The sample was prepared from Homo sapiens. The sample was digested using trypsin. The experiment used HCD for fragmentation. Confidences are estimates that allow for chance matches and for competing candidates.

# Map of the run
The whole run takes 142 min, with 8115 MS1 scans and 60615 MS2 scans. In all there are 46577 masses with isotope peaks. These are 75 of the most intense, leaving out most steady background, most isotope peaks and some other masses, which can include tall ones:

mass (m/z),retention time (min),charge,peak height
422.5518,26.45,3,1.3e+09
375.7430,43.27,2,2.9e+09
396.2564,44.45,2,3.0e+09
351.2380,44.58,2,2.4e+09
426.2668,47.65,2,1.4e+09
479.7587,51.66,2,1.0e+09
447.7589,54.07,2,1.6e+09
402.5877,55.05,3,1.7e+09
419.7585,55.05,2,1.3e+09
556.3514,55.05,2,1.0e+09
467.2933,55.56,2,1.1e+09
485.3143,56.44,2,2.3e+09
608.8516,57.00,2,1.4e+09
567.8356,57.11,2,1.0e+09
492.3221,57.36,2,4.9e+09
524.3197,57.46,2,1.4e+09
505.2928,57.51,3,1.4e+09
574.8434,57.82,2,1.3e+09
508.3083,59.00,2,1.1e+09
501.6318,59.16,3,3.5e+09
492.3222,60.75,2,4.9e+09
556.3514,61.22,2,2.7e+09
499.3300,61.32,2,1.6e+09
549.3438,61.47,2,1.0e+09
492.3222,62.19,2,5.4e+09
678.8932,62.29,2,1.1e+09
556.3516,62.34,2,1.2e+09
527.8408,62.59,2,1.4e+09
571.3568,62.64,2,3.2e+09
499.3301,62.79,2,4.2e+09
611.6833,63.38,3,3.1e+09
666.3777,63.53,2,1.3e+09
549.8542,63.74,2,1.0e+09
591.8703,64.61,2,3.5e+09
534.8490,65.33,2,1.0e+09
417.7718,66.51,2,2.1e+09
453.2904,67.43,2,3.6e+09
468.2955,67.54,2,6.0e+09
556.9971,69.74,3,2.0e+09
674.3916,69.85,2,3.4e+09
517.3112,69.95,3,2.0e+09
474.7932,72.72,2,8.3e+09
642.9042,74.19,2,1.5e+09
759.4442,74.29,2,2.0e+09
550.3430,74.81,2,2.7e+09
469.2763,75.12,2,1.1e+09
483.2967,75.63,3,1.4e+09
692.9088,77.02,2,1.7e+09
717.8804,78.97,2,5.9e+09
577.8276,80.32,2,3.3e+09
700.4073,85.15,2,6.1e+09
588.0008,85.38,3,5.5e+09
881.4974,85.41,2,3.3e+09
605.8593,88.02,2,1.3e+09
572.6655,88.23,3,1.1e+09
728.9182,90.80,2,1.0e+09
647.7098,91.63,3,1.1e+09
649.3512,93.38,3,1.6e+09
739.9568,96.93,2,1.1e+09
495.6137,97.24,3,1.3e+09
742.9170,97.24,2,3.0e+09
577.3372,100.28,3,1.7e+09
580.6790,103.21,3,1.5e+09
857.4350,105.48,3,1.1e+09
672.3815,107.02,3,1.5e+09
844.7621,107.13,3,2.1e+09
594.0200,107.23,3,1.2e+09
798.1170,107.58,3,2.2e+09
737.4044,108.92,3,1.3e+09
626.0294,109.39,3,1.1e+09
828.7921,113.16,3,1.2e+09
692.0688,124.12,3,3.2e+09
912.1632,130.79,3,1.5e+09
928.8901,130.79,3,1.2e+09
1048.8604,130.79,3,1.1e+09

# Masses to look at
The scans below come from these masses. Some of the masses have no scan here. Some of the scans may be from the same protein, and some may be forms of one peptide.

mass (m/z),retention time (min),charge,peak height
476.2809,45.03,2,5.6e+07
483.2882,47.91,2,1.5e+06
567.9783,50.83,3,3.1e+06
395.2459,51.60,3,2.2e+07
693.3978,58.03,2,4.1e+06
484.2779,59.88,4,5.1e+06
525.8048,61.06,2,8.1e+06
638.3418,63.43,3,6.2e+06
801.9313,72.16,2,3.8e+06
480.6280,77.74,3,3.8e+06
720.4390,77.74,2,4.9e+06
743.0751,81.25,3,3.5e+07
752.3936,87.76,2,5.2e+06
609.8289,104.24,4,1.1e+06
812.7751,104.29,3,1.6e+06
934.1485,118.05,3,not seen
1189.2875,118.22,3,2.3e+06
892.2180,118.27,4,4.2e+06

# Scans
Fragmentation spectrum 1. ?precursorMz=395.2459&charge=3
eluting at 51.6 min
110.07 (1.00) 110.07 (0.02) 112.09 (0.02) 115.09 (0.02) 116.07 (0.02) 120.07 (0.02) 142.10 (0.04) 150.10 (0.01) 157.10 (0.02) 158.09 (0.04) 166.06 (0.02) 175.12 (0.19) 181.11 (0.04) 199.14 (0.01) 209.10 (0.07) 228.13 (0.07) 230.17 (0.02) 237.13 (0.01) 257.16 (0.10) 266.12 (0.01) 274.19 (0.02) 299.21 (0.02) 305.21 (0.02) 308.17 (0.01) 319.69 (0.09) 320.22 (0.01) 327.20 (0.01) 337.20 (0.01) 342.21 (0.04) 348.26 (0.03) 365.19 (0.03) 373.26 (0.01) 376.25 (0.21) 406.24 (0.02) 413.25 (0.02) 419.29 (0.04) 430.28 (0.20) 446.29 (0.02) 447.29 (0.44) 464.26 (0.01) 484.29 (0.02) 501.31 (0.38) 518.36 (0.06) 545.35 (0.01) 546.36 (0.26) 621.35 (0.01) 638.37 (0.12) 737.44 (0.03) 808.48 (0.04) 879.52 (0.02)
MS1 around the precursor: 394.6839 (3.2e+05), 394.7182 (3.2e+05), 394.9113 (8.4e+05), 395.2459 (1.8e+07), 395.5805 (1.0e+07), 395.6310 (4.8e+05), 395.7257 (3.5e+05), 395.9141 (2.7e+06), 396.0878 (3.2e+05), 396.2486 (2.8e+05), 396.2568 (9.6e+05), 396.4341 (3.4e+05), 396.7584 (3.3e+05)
Peak assignments: y1+ 175.12; y2+ 274.19; y3+ 373.26; y4+ 430.28; y5+ 501.31; y6+ 638.37; y6++ 319.69; y7+ 737.44; y8+ 808.48; b1+ 376.25; b2+ 447.29; b3+ 546.36; b4++ 342.21; b6++ 406.24; y1-NH3+ 158.09; y2-NH3+ 257.16; y4-NH3+ 413.25; y5-NH3+ 484.29; y6-NH3+ 621.35; a1+ 348.26; a2+ 419.29; a3+ 518.36; int GV 157.10; int HA-CO 181.11; int VV 199.14; int HA 209.10; int AGV 228.13; int VH 237.13; int HAG 266.12; int AVH 308.17; int AGVV 327.20; int VHAG 365.19; H immonium 110.07; R-NH3 immonium 112.09; intact tag 305.21
Likeliest peptide: (+304.21)-AAVHAGVVR (secure, 99%)
Protein: Cysteine-rich secretory protein LCCL domain-containing 1 (CRISPLD1, Q9H336)

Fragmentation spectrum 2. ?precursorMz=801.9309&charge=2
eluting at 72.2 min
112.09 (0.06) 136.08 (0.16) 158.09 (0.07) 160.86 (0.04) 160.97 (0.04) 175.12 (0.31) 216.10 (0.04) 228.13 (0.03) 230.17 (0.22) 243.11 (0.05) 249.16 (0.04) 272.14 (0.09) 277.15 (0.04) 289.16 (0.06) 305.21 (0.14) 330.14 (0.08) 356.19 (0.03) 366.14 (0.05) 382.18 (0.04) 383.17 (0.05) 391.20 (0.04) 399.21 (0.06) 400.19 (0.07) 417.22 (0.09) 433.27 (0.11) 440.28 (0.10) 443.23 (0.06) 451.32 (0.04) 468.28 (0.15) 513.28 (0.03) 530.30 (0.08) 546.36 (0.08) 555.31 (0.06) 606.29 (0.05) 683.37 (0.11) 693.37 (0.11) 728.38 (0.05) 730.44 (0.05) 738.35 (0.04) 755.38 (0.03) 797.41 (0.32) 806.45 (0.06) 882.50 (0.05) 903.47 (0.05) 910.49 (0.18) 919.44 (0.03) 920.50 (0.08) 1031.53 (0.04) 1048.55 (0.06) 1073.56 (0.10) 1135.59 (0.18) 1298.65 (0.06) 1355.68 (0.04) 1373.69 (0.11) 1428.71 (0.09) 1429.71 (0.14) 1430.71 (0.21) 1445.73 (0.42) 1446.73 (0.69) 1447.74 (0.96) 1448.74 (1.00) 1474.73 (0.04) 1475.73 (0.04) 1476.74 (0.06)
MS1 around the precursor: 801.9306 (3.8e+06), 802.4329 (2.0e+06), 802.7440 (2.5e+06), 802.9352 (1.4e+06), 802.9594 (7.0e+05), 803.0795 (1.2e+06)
Peak assignments: y1+ 175.12; y2+ 289.16; y3+ 417.22; y4+ 530.30; y5+ 693.37; y6+ 806.45; y7+ 920.50; y8+ 1048.55; y9+ 1135.59; b1+ 468.28; b2+ 555.31; b3+ 683.37; b4+ 797.41; b5+ 910.49; b6+ 1073.56; y1-NH3+ 158.09; y2-NH3+ 272.14; y3-H2O+ 399.21; y3-NH3+ 400.19; y4-NH3+ 513.28; y7-NH3+ 903.47; y8-NH3+ 1031.53; a1+ 440.28; a5+ 882.50; int SQN 330.14; int QNI 356.19; int NIY 391.20; int SQNI 443.23; R-NH3 immonium 112.09; Y immonium 136.08; intact tag 305.21
Likeliest peptide: (+304.21)-YSQNIYIQNR (secure, 99%)
Protein: Plakophilin-2 (PKP2, Q99959)

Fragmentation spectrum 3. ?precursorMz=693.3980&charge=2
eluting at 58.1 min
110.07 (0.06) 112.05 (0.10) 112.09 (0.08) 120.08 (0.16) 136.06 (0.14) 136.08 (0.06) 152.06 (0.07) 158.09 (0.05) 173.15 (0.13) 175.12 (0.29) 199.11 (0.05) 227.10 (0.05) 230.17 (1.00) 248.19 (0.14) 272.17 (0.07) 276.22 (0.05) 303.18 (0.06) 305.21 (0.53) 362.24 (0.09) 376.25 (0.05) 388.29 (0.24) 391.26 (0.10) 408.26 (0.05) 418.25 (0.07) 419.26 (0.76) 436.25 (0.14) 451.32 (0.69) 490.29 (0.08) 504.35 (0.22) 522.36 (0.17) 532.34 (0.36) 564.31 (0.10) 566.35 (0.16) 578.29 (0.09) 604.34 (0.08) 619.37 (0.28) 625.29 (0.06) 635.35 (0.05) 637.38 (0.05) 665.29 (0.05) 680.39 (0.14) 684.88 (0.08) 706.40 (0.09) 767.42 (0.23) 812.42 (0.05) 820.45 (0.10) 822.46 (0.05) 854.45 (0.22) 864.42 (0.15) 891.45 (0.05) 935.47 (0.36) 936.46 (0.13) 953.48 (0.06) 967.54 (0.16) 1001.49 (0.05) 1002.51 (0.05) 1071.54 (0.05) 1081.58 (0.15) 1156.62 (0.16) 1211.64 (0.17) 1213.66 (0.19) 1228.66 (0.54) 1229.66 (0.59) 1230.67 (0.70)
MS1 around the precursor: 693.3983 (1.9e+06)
Peak assignments: y1+ 451.32; y2+ 566.35; y3+ 680.39; y4+ 767.42; y5+ 854.45; y6+ 967.54; b1+ 419.26; b2+ 532.34; b3+ 619.37; b4+ 706.40; b5+ 820.45; b6+ 935.47; a1+ 391.26; a2+ 504.35; parent-NH3++ 684.88; intact tag 305.21
Likeliest peptide: (+304.21)-NLSSNDK(+304.21) (secure, 99%)
Protein: Plakophilin-2 (PKP2, Q99959)

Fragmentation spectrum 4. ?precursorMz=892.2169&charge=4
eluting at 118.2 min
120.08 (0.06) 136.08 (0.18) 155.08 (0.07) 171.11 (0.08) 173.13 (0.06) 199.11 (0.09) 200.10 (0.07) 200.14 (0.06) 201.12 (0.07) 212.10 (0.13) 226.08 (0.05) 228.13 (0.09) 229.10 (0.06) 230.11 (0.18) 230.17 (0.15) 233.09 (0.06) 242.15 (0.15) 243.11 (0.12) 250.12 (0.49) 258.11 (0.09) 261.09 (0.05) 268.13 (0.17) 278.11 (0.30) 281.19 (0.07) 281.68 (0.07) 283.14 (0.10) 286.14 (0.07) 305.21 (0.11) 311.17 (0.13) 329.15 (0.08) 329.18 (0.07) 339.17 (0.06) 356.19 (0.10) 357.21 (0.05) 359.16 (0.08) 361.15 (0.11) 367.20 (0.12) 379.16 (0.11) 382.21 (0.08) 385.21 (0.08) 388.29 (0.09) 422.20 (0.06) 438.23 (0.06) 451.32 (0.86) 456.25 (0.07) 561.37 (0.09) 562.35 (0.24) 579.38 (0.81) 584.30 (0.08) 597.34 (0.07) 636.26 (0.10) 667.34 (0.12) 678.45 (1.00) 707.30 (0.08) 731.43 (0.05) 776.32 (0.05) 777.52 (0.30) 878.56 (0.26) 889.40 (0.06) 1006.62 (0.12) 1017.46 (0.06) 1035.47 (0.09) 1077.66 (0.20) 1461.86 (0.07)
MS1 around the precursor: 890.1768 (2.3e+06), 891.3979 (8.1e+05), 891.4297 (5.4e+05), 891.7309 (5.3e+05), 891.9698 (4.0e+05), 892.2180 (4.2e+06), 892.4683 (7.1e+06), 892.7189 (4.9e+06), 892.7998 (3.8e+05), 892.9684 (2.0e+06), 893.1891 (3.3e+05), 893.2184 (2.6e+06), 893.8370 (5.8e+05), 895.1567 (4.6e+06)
Peak assignments: y1+ 451.32; y2+ 579.38; y3+ 678.45; y4+ 777.52; y5+ 878.56; y6+ 1006.62; y7+ 1077.66; y11+ 1461.86; y11++ 731.43; b2+ 278.11; b3+ 379.16; b5+ 636.26; b6+ 707.30; b10+ 1035.47; y2-H2O+ 561.37; y2-NH3+ 562.35; y2-NH3++ 281.68; b2-NH3+ 261.09; b3-H2O+ 361.15; b7-H2O+ 776.32; b8-H2O+ 889.40; b10-H2O+ 1017.46; a2+ 250.12; int GP 155.08; int LG 171.11; int SL-CO 173.13; int PT 199.11; int AQ 200.10; int NL-CO 200.14; int SL 201.12; int TQ-H2O 212.10; int NL 228.13; int PM 229.10; int TQ 230.11; int LQ 242.15; int QN 243.11; int QE 258.11; int PTS-H2O 268.13; int PTS 286.14; int NLT-H2O 311.17; int QEA 329.15; int NLT 329.18; int LQN 356.19; int TQE 359.16; int PTSV 385.21; int PTSVA 456.25; int PTSVAQ 584.30; Y immonium 136.08; intact tag 305.21
Likeliest peptide: NYTQEASLGALQNLTAGSGPMPTSVAQTVVQK(+304.21) (probable, 90%)
Protein: Plakophilin-2 (PKP2, Q99959)

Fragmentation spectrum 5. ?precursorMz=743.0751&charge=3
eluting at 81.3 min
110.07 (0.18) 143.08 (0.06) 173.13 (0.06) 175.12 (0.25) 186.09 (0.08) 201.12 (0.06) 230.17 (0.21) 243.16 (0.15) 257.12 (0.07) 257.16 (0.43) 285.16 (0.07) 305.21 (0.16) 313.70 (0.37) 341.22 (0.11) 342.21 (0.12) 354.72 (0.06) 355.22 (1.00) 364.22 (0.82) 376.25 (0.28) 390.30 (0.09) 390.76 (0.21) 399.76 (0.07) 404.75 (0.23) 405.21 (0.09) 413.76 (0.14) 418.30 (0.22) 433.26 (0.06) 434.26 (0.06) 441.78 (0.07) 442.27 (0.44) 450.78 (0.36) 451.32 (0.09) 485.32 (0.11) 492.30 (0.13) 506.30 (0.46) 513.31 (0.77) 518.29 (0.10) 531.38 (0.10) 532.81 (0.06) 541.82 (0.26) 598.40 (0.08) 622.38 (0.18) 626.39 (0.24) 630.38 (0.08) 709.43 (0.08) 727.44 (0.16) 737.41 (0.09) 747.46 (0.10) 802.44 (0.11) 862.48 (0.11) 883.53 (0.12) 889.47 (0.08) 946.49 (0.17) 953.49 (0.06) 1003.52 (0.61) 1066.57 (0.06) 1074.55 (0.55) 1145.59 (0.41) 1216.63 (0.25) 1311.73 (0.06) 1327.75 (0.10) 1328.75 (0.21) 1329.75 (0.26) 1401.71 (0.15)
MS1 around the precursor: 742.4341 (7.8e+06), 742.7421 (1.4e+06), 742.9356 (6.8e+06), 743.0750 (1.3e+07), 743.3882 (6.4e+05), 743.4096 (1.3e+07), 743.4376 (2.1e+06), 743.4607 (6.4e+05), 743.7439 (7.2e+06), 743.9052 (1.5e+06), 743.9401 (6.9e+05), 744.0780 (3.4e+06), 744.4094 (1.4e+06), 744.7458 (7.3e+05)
Peak assignments: y1+ 175.12; y3+ 405.21; y4+ 518.29; y7+ 802.44; y8+ 889.47; y9+ 946.49; y10+ 1003.52; y11+ 1074.55; y12+ 1145.59; y13+ 1216.63; y15+ 1401.71; b1+ 376.25; b2+ 513.31; b2++ 257.16; b3+ 626.39; b3++ 313.70; b4+ 727.44; b4++ 364.22; b5++ 413.76; b6+ 883.53; b6++ 442.27; b7++ 506.30; b8++ 541.82; b4-H2O+ 709.43; b4-H2O++ 355.22; b5-H2O++ 404.75; b6-H2O++ 433.26; b8-H2O++ 532.81; a2+ 485.32; a3+ 598.40; int AA 143.08; int TV-CO 173.13; int GQ 186.09; int TV 201.12; int GQA 257.12; int VGQ 285.16; H immonium 110.07; intact tag 305.21
Likeliest peptide: (+304.21)-AHLTVGQAAAGGSGNLLTER (secure, 99%)
Protein: Plakophilin-2 (PKP2, Q99959)
Likely also present: (+304.21)-LLTDDGNK(+304.21) (2+, m/z 742.43): y1+ 451.32; b2+ 531.38; y3+ 622.38; y4+ 737.41; b4+ 747.46; b5+ 862.48; y6+ 953.49; y7+ 1066.57

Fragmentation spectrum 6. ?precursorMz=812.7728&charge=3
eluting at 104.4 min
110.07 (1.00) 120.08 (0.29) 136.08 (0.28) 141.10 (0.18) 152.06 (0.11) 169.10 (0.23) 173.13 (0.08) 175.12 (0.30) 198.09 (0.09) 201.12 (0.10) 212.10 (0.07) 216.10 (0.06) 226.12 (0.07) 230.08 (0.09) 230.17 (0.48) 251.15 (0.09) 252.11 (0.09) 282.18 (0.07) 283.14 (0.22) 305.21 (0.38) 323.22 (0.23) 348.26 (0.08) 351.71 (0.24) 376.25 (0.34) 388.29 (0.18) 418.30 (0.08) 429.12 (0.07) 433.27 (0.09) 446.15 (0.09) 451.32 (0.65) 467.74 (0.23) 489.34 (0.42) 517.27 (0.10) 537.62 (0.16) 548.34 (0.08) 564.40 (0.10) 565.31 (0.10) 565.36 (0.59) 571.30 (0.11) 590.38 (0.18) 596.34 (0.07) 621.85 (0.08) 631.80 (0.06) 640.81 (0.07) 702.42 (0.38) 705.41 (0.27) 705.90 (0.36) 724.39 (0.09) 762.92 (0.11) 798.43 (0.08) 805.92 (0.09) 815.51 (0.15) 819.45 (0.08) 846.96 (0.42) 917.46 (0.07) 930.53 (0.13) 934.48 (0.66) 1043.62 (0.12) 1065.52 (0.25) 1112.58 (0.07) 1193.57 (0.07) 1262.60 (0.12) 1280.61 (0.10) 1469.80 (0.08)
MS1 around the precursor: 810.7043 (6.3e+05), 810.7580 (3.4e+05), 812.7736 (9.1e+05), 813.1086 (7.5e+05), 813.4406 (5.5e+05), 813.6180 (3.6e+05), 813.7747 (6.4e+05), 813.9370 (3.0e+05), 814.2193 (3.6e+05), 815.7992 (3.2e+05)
Peak assignments: y1+ 451.32; y2+ 565.36; y3+ 702.42; y3++ 351.71; y4+ 815.51; y5+ 930.53; y6+ 1043.62; b1+ 376.25; b2+ 489.34; b3+ 590.38; b4+ 705.41; b5+ 819.45; b6+ 934.48; b7+ 1065.52; b8+ 1193.57; b9+ 1280.61; y2-NH3+ 548.34; b6-NH3+ 917.46; b9-H2O+ 1262.60; a1+ 348.26; int SI-CO 173.13; int QS-H2O 198.09; int SI 201.12; int QS 216.10; int DN 230.08; int LH 251.15; int HN 252.11; int TDND 446.15; H immonium 110.07; intact tag 305.21
Likeliest peptide: (+304.21)-AITDNDMQSILDLHNK(+304.21) (secure, 99%)
Protein: Cysteine-rich secretory protein LCCL domain-containing 1 (CRISPLD1, Q9H336)

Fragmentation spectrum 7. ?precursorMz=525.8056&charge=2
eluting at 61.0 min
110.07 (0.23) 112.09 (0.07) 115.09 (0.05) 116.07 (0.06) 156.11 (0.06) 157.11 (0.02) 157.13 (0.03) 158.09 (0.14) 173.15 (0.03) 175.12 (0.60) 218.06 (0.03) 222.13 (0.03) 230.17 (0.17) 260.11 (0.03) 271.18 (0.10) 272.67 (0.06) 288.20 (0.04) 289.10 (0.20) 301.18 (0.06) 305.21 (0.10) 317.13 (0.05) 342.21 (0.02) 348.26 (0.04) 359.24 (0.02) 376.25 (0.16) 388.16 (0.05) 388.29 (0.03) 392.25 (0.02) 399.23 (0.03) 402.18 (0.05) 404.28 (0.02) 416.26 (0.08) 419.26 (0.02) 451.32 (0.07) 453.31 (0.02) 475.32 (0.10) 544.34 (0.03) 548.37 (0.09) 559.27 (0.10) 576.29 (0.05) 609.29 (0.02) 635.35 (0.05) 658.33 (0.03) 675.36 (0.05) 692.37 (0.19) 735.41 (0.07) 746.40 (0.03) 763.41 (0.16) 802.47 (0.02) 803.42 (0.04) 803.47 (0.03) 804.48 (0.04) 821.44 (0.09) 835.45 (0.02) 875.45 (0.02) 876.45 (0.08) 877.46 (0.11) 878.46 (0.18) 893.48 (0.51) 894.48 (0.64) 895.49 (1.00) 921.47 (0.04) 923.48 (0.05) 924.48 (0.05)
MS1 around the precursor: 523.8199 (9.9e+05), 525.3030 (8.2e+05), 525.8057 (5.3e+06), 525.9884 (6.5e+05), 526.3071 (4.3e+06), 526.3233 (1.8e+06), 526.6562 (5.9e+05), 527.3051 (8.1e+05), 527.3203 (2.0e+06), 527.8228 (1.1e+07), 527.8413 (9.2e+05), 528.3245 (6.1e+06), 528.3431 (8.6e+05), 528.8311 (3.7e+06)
Peak assignments: y1+ 175.12; y2+ 288.20; y3+ 359.24; y4+ 416.26; y5+ 576.29; y6+ 675.36; b1+ 376.25; b2+ 475.32; b3+ 635.35; b4+ 692.37; b5+ 763.41; y1-H2O+ 157.11; y1-NH3+ 158.09; y2-NH3+ 271.18; y3-NH3+ 342.21; y4-NH3+ 399.23; y5-NH3+ 559.27; y6-NH3+ 658.33; a1+ 348.26; a5+ 735.41; int C(+57.02)GA 289.10; int VC(+57.02)G 317.13; int VC(+57.02)GA 388.16; int C(+57.02)GAL 402.18; R-NH3 immonium 112.09; intact tag 305.21
Likeliest peptide: (+304.21)-AVC(+57.02)GALR (secure, 99%)
Protein: Plakophilin-2 (PKP2, Q99959)

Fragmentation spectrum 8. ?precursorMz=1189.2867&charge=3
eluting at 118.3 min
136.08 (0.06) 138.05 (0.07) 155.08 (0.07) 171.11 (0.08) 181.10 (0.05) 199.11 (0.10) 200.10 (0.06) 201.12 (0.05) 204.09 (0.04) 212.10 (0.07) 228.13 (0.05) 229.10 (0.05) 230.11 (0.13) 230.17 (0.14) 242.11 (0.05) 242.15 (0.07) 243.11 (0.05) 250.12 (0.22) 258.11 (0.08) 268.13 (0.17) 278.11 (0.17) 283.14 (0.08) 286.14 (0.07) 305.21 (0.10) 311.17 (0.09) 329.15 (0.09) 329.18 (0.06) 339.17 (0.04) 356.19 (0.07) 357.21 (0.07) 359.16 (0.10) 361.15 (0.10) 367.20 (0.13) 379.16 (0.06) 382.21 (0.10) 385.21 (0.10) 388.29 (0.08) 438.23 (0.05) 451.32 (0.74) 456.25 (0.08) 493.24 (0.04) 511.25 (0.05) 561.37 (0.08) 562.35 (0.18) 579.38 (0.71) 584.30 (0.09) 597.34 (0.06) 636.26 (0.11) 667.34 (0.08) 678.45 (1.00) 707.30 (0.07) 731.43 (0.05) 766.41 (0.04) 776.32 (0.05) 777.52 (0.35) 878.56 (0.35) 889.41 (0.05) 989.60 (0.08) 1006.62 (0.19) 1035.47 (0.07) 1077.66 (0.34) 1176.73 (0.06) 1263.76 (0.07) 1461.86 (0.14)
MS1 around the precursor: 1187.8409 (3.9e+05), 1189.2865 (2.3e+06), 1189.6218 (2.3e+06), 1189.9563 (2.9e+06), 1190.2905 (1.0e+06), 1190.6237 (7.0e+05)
Same neutral mass as scan 4, at another charge and at about the same time. The peaks in common include scan 4's y2+, y3+, y4+, y5+, y6+, y7+, y11+ and y11++.
Peak assignments: y1+ 451.32; y2+ 579.38; y3+ 678.45; y4+ 777.52; y5+ 878.56; y6+ 1006.62; y7+ 1077.66; y8+ 1176.73; y9+ 1263.76; y11+ 1461.86; y11++ 731.43; b2+ 278.11; b3+ 379.16; b5+ 636.26; b6+ 707.30; b10+ 1035.47; y2-H2O+ 561.37; y2-NH3+ 562.35; y6-NH3+ 989.60; b3-H2O+ 361.15; b7-H2O+ 776.32; b8-H2O+ 889.41; a2+ 250.12; int GP 155.08; int LG 171.11; int PT-H2O 181.10; int PT 199.11; int AQ 200.10; int SL 201.12; int TQ-H2O 212.10; int NL 228.13; int PM 229.10; int TQ 230.11; int SGP 242.11; int LQ 242.15; int QN 243.11; int QE 258.11; int PTS-H2O 268.13; int PTS 286.14; int NLT-H2O 311.17; int QEA 329.15; int NLT 329.18; int LQN 356.19; int TQE 359.16; int PTSV 385.21; int PTSVA 456.25; int PTSVAQ 584.30; Y immonium 136.08; intact tag 305.21
Likeliest peptide: NYTQEASLGALQNLTAGSGPMPTSVAQTVVQK(+304.21) (probable, 90%)
Protein: Plakophilin-2 (PKP2, Q99959)

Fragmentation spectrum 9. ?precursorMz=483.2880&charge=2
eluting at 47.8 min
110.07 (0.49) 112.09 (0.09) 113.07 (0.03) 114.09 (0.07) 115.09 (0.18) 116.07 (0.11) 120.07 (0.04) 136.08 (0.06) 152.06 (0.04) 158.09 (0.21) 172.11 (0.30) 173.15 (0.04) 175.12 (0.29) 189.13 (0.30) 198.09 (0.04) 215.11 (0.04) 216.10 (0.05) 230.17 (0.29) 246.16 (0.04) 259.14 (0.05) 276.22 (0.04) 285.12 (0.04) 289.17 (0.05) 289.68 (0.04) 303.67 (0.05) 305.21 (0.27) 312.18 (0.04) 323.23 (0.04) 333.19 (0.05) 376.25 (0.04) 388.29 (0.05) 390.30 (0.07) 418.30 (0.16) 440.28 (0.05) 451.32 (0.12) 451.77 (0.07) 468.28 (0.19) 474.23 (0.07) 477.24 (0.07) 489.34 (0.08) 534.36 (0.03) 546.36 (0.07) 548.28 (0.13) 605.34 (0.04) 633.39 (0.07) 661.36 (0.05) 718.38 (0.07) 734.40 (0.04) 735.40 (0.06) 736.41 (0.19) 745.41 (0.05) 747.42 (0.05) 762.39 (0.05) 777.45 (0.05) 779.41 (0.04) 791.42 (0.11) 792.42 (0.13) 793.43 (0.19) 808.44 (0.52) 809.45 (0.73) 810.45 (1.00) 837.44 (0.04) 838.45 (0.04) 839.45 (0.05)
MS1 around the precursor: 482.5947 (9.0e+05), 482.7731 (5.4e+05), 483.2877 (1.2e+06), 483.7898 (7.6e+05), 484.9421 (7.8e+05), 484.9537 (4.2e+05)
Peak assignments: y1+ 189.13; y2+ 246.16; y3+ 333.19; y5+ 477.24; y6+ 548.28; b1+ 418.30; b2+ 489.34; b3+ 546.36; b4+ 633.39; b6+ 777.45; y1-NH3+ 172.11; a1+ 390.30; intact tag 305.21
Likeliest peptide: (+304.21)-LAGSSGR(+14.02) (probable, 90%)
Protein: Plakophilin-2 (PKP2, Q99959)

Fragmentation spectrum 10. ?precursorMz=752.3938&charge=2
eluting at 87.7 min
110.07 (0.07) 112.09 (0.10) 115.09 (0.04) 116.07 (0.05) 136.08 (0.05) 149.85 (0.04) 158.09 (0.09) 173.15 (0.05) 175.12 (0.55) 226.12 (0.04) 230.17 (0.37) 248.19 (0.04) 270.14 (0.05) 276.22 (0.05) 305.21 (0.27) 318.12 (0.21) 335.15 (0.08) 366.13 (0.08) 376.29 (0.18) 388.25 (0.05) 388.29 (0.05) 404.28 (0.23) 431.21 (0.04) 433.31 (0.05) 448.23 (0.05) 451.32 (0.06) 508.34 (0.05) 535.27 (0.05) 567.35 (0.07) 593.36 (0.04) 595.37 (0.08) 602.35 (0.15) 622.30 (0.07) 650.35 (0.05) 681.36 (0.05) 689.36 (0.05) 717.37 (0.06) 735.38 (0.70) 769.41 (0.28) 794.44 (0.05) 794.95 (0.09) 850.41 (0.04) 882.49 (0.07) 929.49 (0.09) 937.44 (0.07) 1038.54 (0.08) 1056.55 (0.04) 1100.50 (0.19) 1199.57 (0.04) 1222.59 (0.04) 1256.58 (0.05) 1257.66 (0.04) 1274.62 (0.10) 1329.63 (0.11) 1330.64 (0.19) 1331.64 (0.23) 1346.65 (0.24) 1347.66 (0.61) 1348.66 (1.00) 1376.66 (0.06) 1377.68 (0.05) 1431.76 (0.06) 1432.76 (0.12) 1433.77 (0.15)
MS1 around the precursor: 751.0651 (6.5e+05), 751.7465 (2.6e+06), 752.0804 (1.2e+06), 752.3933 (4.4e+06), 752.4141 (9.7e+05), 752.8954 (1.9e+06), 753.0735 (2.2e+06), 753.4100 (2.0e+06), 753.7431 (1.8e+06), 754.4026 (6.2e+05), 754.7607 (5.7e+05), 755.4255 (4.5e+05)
Peak assignments: y1+ 175.12; y2+ 335.15; y3+ 448.23; y4+ 535.27; y5+ 622.30; y6+ 735.38; y7+ 850.41; y8+ 937.44; y9+ 1100.50; b1+ 404.28; b2+ 567.35; b4+ 769.41; b5+ 882.49; b7+ 1056.55; y1-NH3+ 158.09; y2-NH3+ 318.12; y3-NH3+ 431.21; y6-H2O+ 717.37; b7-H2O+ 1038.54; a1+ 376.29; int YSD 366.13; R-NH3 immonium 112.09; Y immonium 136.08; intact tag 305.21
Likeliest peptide: (+304.21)-VYSDLSSIC(+57.02)R (secure, 99%)
Protein: Cysteine-rich secretory protein LCCL domain-containing 1 (CRISPLD1, Q9H336)

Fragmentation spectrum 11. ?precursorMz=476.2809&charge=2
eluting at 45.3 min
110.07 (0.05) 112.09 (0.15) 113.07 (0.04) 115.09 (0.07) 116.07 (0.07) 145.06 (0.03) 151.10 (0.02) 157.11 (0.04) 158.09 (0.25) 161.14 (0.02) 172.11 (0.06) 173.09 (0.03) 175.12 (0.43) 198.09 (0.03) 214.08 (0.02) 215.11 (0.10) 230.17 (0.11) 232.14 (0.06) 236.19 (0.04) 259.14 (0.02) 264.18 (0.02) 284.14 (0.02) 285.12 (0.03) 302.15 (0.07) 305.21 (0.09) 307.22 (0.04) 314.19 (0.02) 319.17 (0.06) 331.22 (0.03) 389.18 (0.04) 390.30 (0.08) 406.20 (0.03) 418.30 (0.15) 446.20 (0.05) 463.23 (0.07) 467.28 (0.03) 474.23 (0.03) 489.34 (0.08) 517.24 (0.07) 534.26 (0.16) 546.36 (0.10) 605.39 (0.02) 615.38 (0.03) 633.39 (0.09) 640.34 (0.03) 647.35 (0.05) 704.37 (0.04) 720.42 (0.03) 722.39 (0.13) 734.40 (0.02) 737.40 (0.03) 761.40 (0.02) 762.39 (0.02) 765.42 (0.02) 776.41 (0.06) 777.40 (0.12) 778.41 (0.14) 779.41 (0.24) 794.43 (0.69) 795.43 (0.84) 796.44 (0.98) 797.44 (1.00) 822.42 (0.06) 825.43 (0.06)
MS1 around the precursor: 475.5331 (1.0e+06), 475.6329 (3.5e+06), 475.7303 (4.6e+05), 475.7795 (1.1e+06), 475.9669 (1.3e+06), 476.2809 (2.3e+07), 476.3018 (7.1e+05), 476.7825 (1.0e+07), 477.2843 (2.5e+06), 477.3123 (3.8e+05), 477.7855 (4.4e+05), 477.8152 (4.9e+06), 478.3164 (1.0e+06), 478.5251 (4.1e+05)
Relative to scan 9, the neutral mass is about 14.01 Da lighter. The peaks in common include that scan's b1+, b2+, b3+ and b4+. Moved by the same mass: scan 9's y1+ to 175.12, y2+ to 232.14, y3+ to 319.17, y5+ to 463.23, y6+ to 534.26.
Peak assignments: y1+ 175.12; y2+ 232.14; y3+ 319.17; y4+ 406.20; y5+ 463.23; y6+ 534.26; b1+ 418.30; b2+ 489.34; b3+ 546.36; b4+ 633.39; b5+ 720.42; y1-H2O+ 157.11; y1-NH3+ 158.09; y2-NH3+ 215.11; y3-NH3+ 302.15; y4-NH3+ 389.18; y5-NH3+ 446.20; y6-NH3+ 517.24; b4-H2O+ 615.38; a1+ 390.30; a4+ 605.39; parent-H2O++ 467.28; R-NH3 immonium 112.09; intact tag 305.21
Likeliest peptide: (+304.21)-LAGSSGR (secure, 99%)
Protein: Plakophilin-2 (PKP2, Q99959)

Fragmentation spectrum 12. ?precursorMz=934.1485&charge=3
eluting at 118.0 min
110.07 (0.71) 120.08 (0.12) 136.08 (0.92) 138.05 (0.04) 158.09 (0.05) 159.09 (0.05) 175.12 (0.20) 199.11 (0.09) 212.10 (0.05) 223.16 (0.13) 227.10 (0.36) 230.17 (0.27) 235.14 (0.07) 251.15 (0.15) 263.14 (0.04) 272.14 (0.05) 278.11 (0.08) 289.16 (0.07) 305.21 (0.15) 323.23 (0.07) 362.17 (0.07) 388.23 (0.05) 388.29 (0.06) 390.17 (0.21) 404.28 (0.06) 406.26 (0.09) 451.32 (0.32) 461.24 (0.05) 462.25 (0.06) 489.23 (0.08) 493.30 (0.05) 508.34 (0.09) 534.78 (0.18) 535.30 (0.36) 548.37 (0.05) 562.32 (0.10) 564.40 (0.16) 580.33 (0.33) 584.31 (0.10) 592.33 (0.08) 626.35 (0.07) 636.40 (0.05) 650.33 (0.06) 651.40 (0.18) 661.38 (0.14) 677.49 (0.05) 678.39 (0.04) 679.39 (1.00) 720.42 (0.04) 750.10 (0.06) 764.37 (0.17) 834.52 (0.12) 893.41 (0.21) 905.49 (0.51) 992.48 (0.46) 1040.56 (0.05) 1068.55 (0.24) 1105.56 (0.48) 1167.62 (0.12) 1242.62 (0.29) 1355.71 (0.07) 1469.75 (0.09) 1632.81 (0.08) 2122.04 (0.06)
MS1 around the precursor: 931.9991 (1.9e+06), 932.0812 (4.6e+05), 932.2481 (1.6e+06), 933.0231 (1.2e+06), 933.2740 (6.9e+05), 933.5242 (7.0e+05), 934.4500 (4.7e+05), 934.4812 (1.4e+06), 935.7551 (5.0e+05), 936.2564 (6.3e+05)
Peak assignments: y1+ 175.12; y3+ 289.16; y4+ 388.23; y5+ 535.30; y6+ 650.33; y7+ 764.37; y8+ 893.41; y9+ 992.48; y10+ 1105.56; y11+ 1242.62; y12+ 1355.71; y13+ 1469.75; y14+ 1632.81; b1+ 406.26; b2+ 493.30; b3+ 580.33; b4+ 679.39; b6+ 905.49; b7+ 1068.55; b8+ 1167.62; y1-NH3+ 158.09; y3-NH3+ 272.14; b3-H2O+ 562.32; b4-H2O+ 661.38; a4+ 651.40; a7+ 1040.56; int PE-CO 199.11; int LH-CO 223.16; int PE 227.10; int YV-CO 235.14; int LH 251.15; int YV 263.14; int YN 278.11; int DFV 362.17; int PEY 390.17; int VPEY 489.23; H immonium 110.07; F immonium 120.08; Y immonium 136.08; intact tag 305.21
Likeliest peptide: (+304.21)-TSSVPEYVYNLHLVENDFVGGR with an M+1 precursor (secure, 99%)
Protein: Plakophilin-2 (PKP2, Q99959)

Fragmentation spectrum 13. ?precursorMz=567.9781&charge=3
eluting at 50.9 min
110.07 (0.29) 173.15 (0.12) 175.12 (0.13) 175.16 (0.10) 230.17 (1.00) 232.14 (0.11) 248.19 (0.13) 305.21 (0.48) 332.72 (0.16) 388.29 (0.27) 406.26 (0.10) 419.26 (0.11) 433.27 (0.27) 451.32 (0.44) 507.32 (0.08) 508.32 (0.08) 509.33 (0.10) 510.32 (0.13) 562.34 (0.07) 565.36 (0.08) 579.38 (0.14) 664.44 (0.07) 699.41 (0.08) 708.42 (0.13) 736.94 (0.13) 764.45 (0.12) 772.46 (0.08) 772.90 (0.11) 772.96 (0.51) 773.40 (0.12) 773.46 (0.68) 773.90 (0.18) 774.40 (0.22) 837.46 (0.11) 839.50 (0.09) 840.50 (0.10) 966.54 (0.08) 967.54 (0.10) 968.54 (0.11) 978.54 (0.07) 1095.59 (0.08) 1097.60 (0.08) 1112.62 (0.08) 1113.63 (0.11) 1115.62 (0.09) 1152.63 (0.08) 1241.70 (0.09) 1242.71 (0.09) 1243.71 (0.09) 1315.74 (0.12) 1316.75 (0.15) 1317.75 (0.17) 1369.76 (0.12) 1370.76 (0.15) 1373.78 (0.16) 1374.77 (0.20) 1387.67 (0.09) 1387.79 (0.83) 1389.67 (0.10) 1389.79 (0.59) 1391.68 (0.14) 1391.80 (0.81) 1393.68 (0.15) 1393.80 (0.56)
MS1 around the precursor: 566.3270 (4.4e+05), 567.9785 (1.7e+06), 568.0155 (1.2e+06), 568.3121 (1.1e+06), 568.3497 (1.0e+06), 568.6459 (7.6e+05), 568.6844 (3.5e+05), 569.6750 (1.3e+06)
Peak assignments: y1+ 451.32; y3+ 664.44; y3++ 332.72; y9+ 1152.63; b1+ 419.26; intact tag 305.21
Likeliest peptide: (+304.21)-NMSSAGADGRK(+304.21) (probable, 90%)
Protein: Plakophilin-2 (PKP2, Q99959)

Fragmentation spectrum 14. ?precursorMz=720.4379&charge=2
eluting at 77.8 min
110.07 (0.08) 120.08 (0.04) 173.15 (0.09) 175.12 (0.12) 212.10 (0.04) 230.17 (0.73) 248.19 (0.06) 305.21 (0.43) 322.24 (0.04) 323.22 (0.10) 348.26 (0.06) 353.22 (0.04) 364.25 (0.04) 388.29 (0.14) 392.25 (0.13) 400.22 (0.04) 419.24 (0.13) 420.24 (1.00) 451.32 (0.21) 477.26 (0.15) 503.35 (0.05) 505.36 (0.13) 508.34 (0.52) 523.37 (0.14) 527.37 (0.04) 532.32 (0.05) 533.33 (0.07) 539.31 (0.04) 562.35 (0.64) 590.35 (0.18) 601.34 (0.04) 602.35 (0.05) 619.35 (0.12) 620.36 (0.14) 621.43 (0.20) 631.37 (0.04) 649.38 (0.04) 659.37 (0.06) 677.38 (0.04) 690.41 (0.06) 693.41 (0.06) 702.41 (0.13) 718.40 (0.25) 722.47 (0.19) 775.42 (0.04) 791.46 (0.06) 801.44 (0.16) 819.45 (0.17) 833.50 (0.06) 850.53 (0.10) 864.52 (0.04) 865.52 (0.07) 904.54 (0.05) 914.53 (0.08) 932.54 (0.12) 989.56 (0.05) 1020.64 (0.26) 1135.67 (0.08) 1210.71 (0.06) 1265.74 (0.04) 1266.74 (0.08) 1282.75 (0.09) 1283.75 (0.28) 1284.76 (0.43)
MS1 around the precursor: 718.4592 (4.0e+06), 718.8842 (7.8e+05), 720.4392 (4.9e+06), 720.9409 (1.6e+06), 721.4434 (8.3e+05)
Peak assignments: y1+ 451.32; y2+ 508.34; y3+ 621.43; y4+ 722.47; y5+ 850.53; y7+ 1020.64; b1+ 420.24; b2+ 477.26; b3+ 590.35; b4+ 718.40; b5+ 819.45; b6+ 932.54; b7+ 989.56; y4-NH3++ 353.22; y5-NH3+ 833.50; b5-H2O+ 801.44; b6-H2O+ 914.53; a1+ 392.25; a3+ 562.35; a4+ 690.41; a6+ 904.54; int GIQT 400.22; intact tag 305.21
Likeliest peptide: (+304.21)-N(+0.98)GIQTIGK(+304.21) (secure, 99%)
Protein: Cysteine-rich secretory protein LCCL domain-containing 1 (CRISPLD1, Q9H336)

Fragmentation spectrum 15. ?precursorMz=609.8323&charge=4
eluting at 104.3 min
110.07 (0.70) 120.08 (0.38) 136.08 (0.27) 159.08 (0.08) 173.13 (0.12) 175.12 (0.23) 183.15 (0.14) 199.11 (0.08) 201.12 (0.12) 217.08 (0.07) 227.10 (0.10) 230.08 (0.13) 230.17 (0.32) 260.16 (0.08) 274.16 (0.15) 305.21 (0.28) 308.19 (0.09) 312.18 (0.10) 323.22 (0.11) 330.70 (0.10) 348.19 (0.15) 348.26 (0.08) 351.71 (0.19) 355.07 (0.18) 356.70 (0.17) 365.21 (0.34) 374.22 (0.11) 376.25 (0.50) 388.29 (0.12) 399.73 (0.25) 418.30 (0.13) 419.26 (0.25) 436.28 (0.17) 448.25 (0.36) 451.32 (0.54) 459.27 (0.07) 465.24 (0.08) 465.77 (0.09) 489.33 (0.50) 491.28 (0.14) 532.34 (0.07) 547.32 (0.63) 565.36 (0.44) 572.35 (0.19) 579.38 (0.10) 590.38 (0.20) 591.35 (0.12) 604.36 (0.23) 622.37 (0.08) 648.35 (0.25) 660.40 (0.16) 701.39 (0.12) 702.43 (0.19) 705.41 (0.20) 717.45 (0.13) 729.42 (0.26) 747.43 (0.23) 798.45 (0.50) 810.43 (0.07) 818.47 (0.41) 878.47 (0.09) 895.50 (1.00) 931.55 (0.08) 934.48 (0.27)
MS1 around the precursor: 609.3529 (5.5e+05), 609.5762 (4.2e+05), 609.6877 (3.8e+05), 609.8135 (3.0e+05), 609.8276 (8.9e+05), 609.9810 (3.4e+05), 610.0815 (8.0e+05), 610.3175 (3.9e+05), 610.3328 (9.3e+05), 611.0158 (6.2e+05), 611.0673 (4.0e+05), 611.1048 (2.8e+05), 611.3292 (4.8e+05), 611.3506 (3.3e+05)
Same neutral mass as scan 6, at another charge and at about the same time. Shared peaks include that scan's b2+, b3+, b4+, b6+, y1+, y2+, y3+ and y3++.
Peak assignments: y1+ 451.32; y2+ 565.36; y3+ 702.43; y3++ 351.71; y5++ 465.77; y8++ 622.37; b1+ 376.25; b2+ 489.33; b3+ 590.38; b4+ 705.41; b6+ 934.48; a1+ 348.26; H immonium 110.07; intact tag 305.21
Likeliest peptide: (+304.21)-AITDNDMQSILDLHNK(+304.21) (secure, 99%)
Protein: Cysteine-rich secretory protein LCCL domain-containing 1 (CRISPLD1, Q9H336)
Likely also present: (+304.21)-NQLSALPPELGNLR (3+, m/z 609.35): y1+ 175.12; y4+ 459.27; b2+ 547.32; y5+ 572.35; b3+ 660.40; y6+ 701.39; b4+ 747.43; y7+ 798.45; b5+ 818.47; y8+ 895.50; b6+ 931.55

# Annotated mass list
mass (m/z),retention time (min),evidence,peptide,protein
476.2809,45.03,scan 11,(+304.21)-LAGSSGR,PKP2
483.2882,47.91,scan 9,(+304.21)-LAGSSGR(+14.02),PKP2
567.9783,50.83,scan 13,(+304.21)-NMSSAGADGRK(+304.21),PKP2
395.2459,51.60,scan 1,(+304.21)-AAVHAGVVR,CRISPLD1
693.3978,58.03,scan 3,(+304.21)-NLSSNDK(+304.21),PKP2
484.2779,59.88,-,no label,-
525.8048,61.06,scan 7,(+304.21)-AVC(+57.02)GALR,PKP2
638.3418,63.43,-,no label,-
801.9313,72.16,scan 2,(+304.21)-YSQNIYIQNR,PKP2
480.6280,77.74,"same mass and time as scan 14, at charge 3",(+304.21)-N(+0.98)GIQTIGK(+304.21),CRISPLD1
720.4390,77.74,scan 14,(+304.21)-N(+0.98)GIQTIGK(+304.21),CRISPLD1
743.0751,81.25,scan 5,(+304.21)-AHLTVGQAAAGGSGNLLTER,PKP2
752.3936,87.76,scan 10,(+304.21)-VYSDLSSIC(+57.02)R,CRISPLD1
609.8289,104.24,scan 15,(+304.21)-AITDNDMQSILDLHNK(+304.21),CRISPLD1
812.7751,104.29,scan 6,(+304.21)-AITDNDMQSILDLHNK(+304.21),CRISPLD1
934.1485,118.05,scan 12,(+304.21)-TSSVPEYVYNLHLVENDFVGGR with an M+1 precursor,PKP2
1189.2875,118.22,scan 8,NYTQEASLGALQNLTAGSGPMPTSVAQTVVQK(+304.21),PKP2
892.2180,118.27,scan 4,NYTQEASLGALQNLTAGSGPMPTSVAQTVVQK(+304.21),PKP2

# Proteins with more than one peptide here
- Scans 1, 6, 10, 14 and 15: 4 peptides of Cysteine-rich secretory protein LCCL domain-containing 1 (CRISPLD1, Q9H336). These scans cover residues 56-71, 370-377 and 437-455 of its 500 residues.
- Scans 2, 3, 4, 5, 7, 8, 9, 11, 12 and 13: 8 peptides of Plakophilin-2 (PKP2, Q99959). These scans cover residues 40-46, 80-101, 317-336, 414-420, 508-514, 564-574, 626-635 and 696-727 of its 881 residues.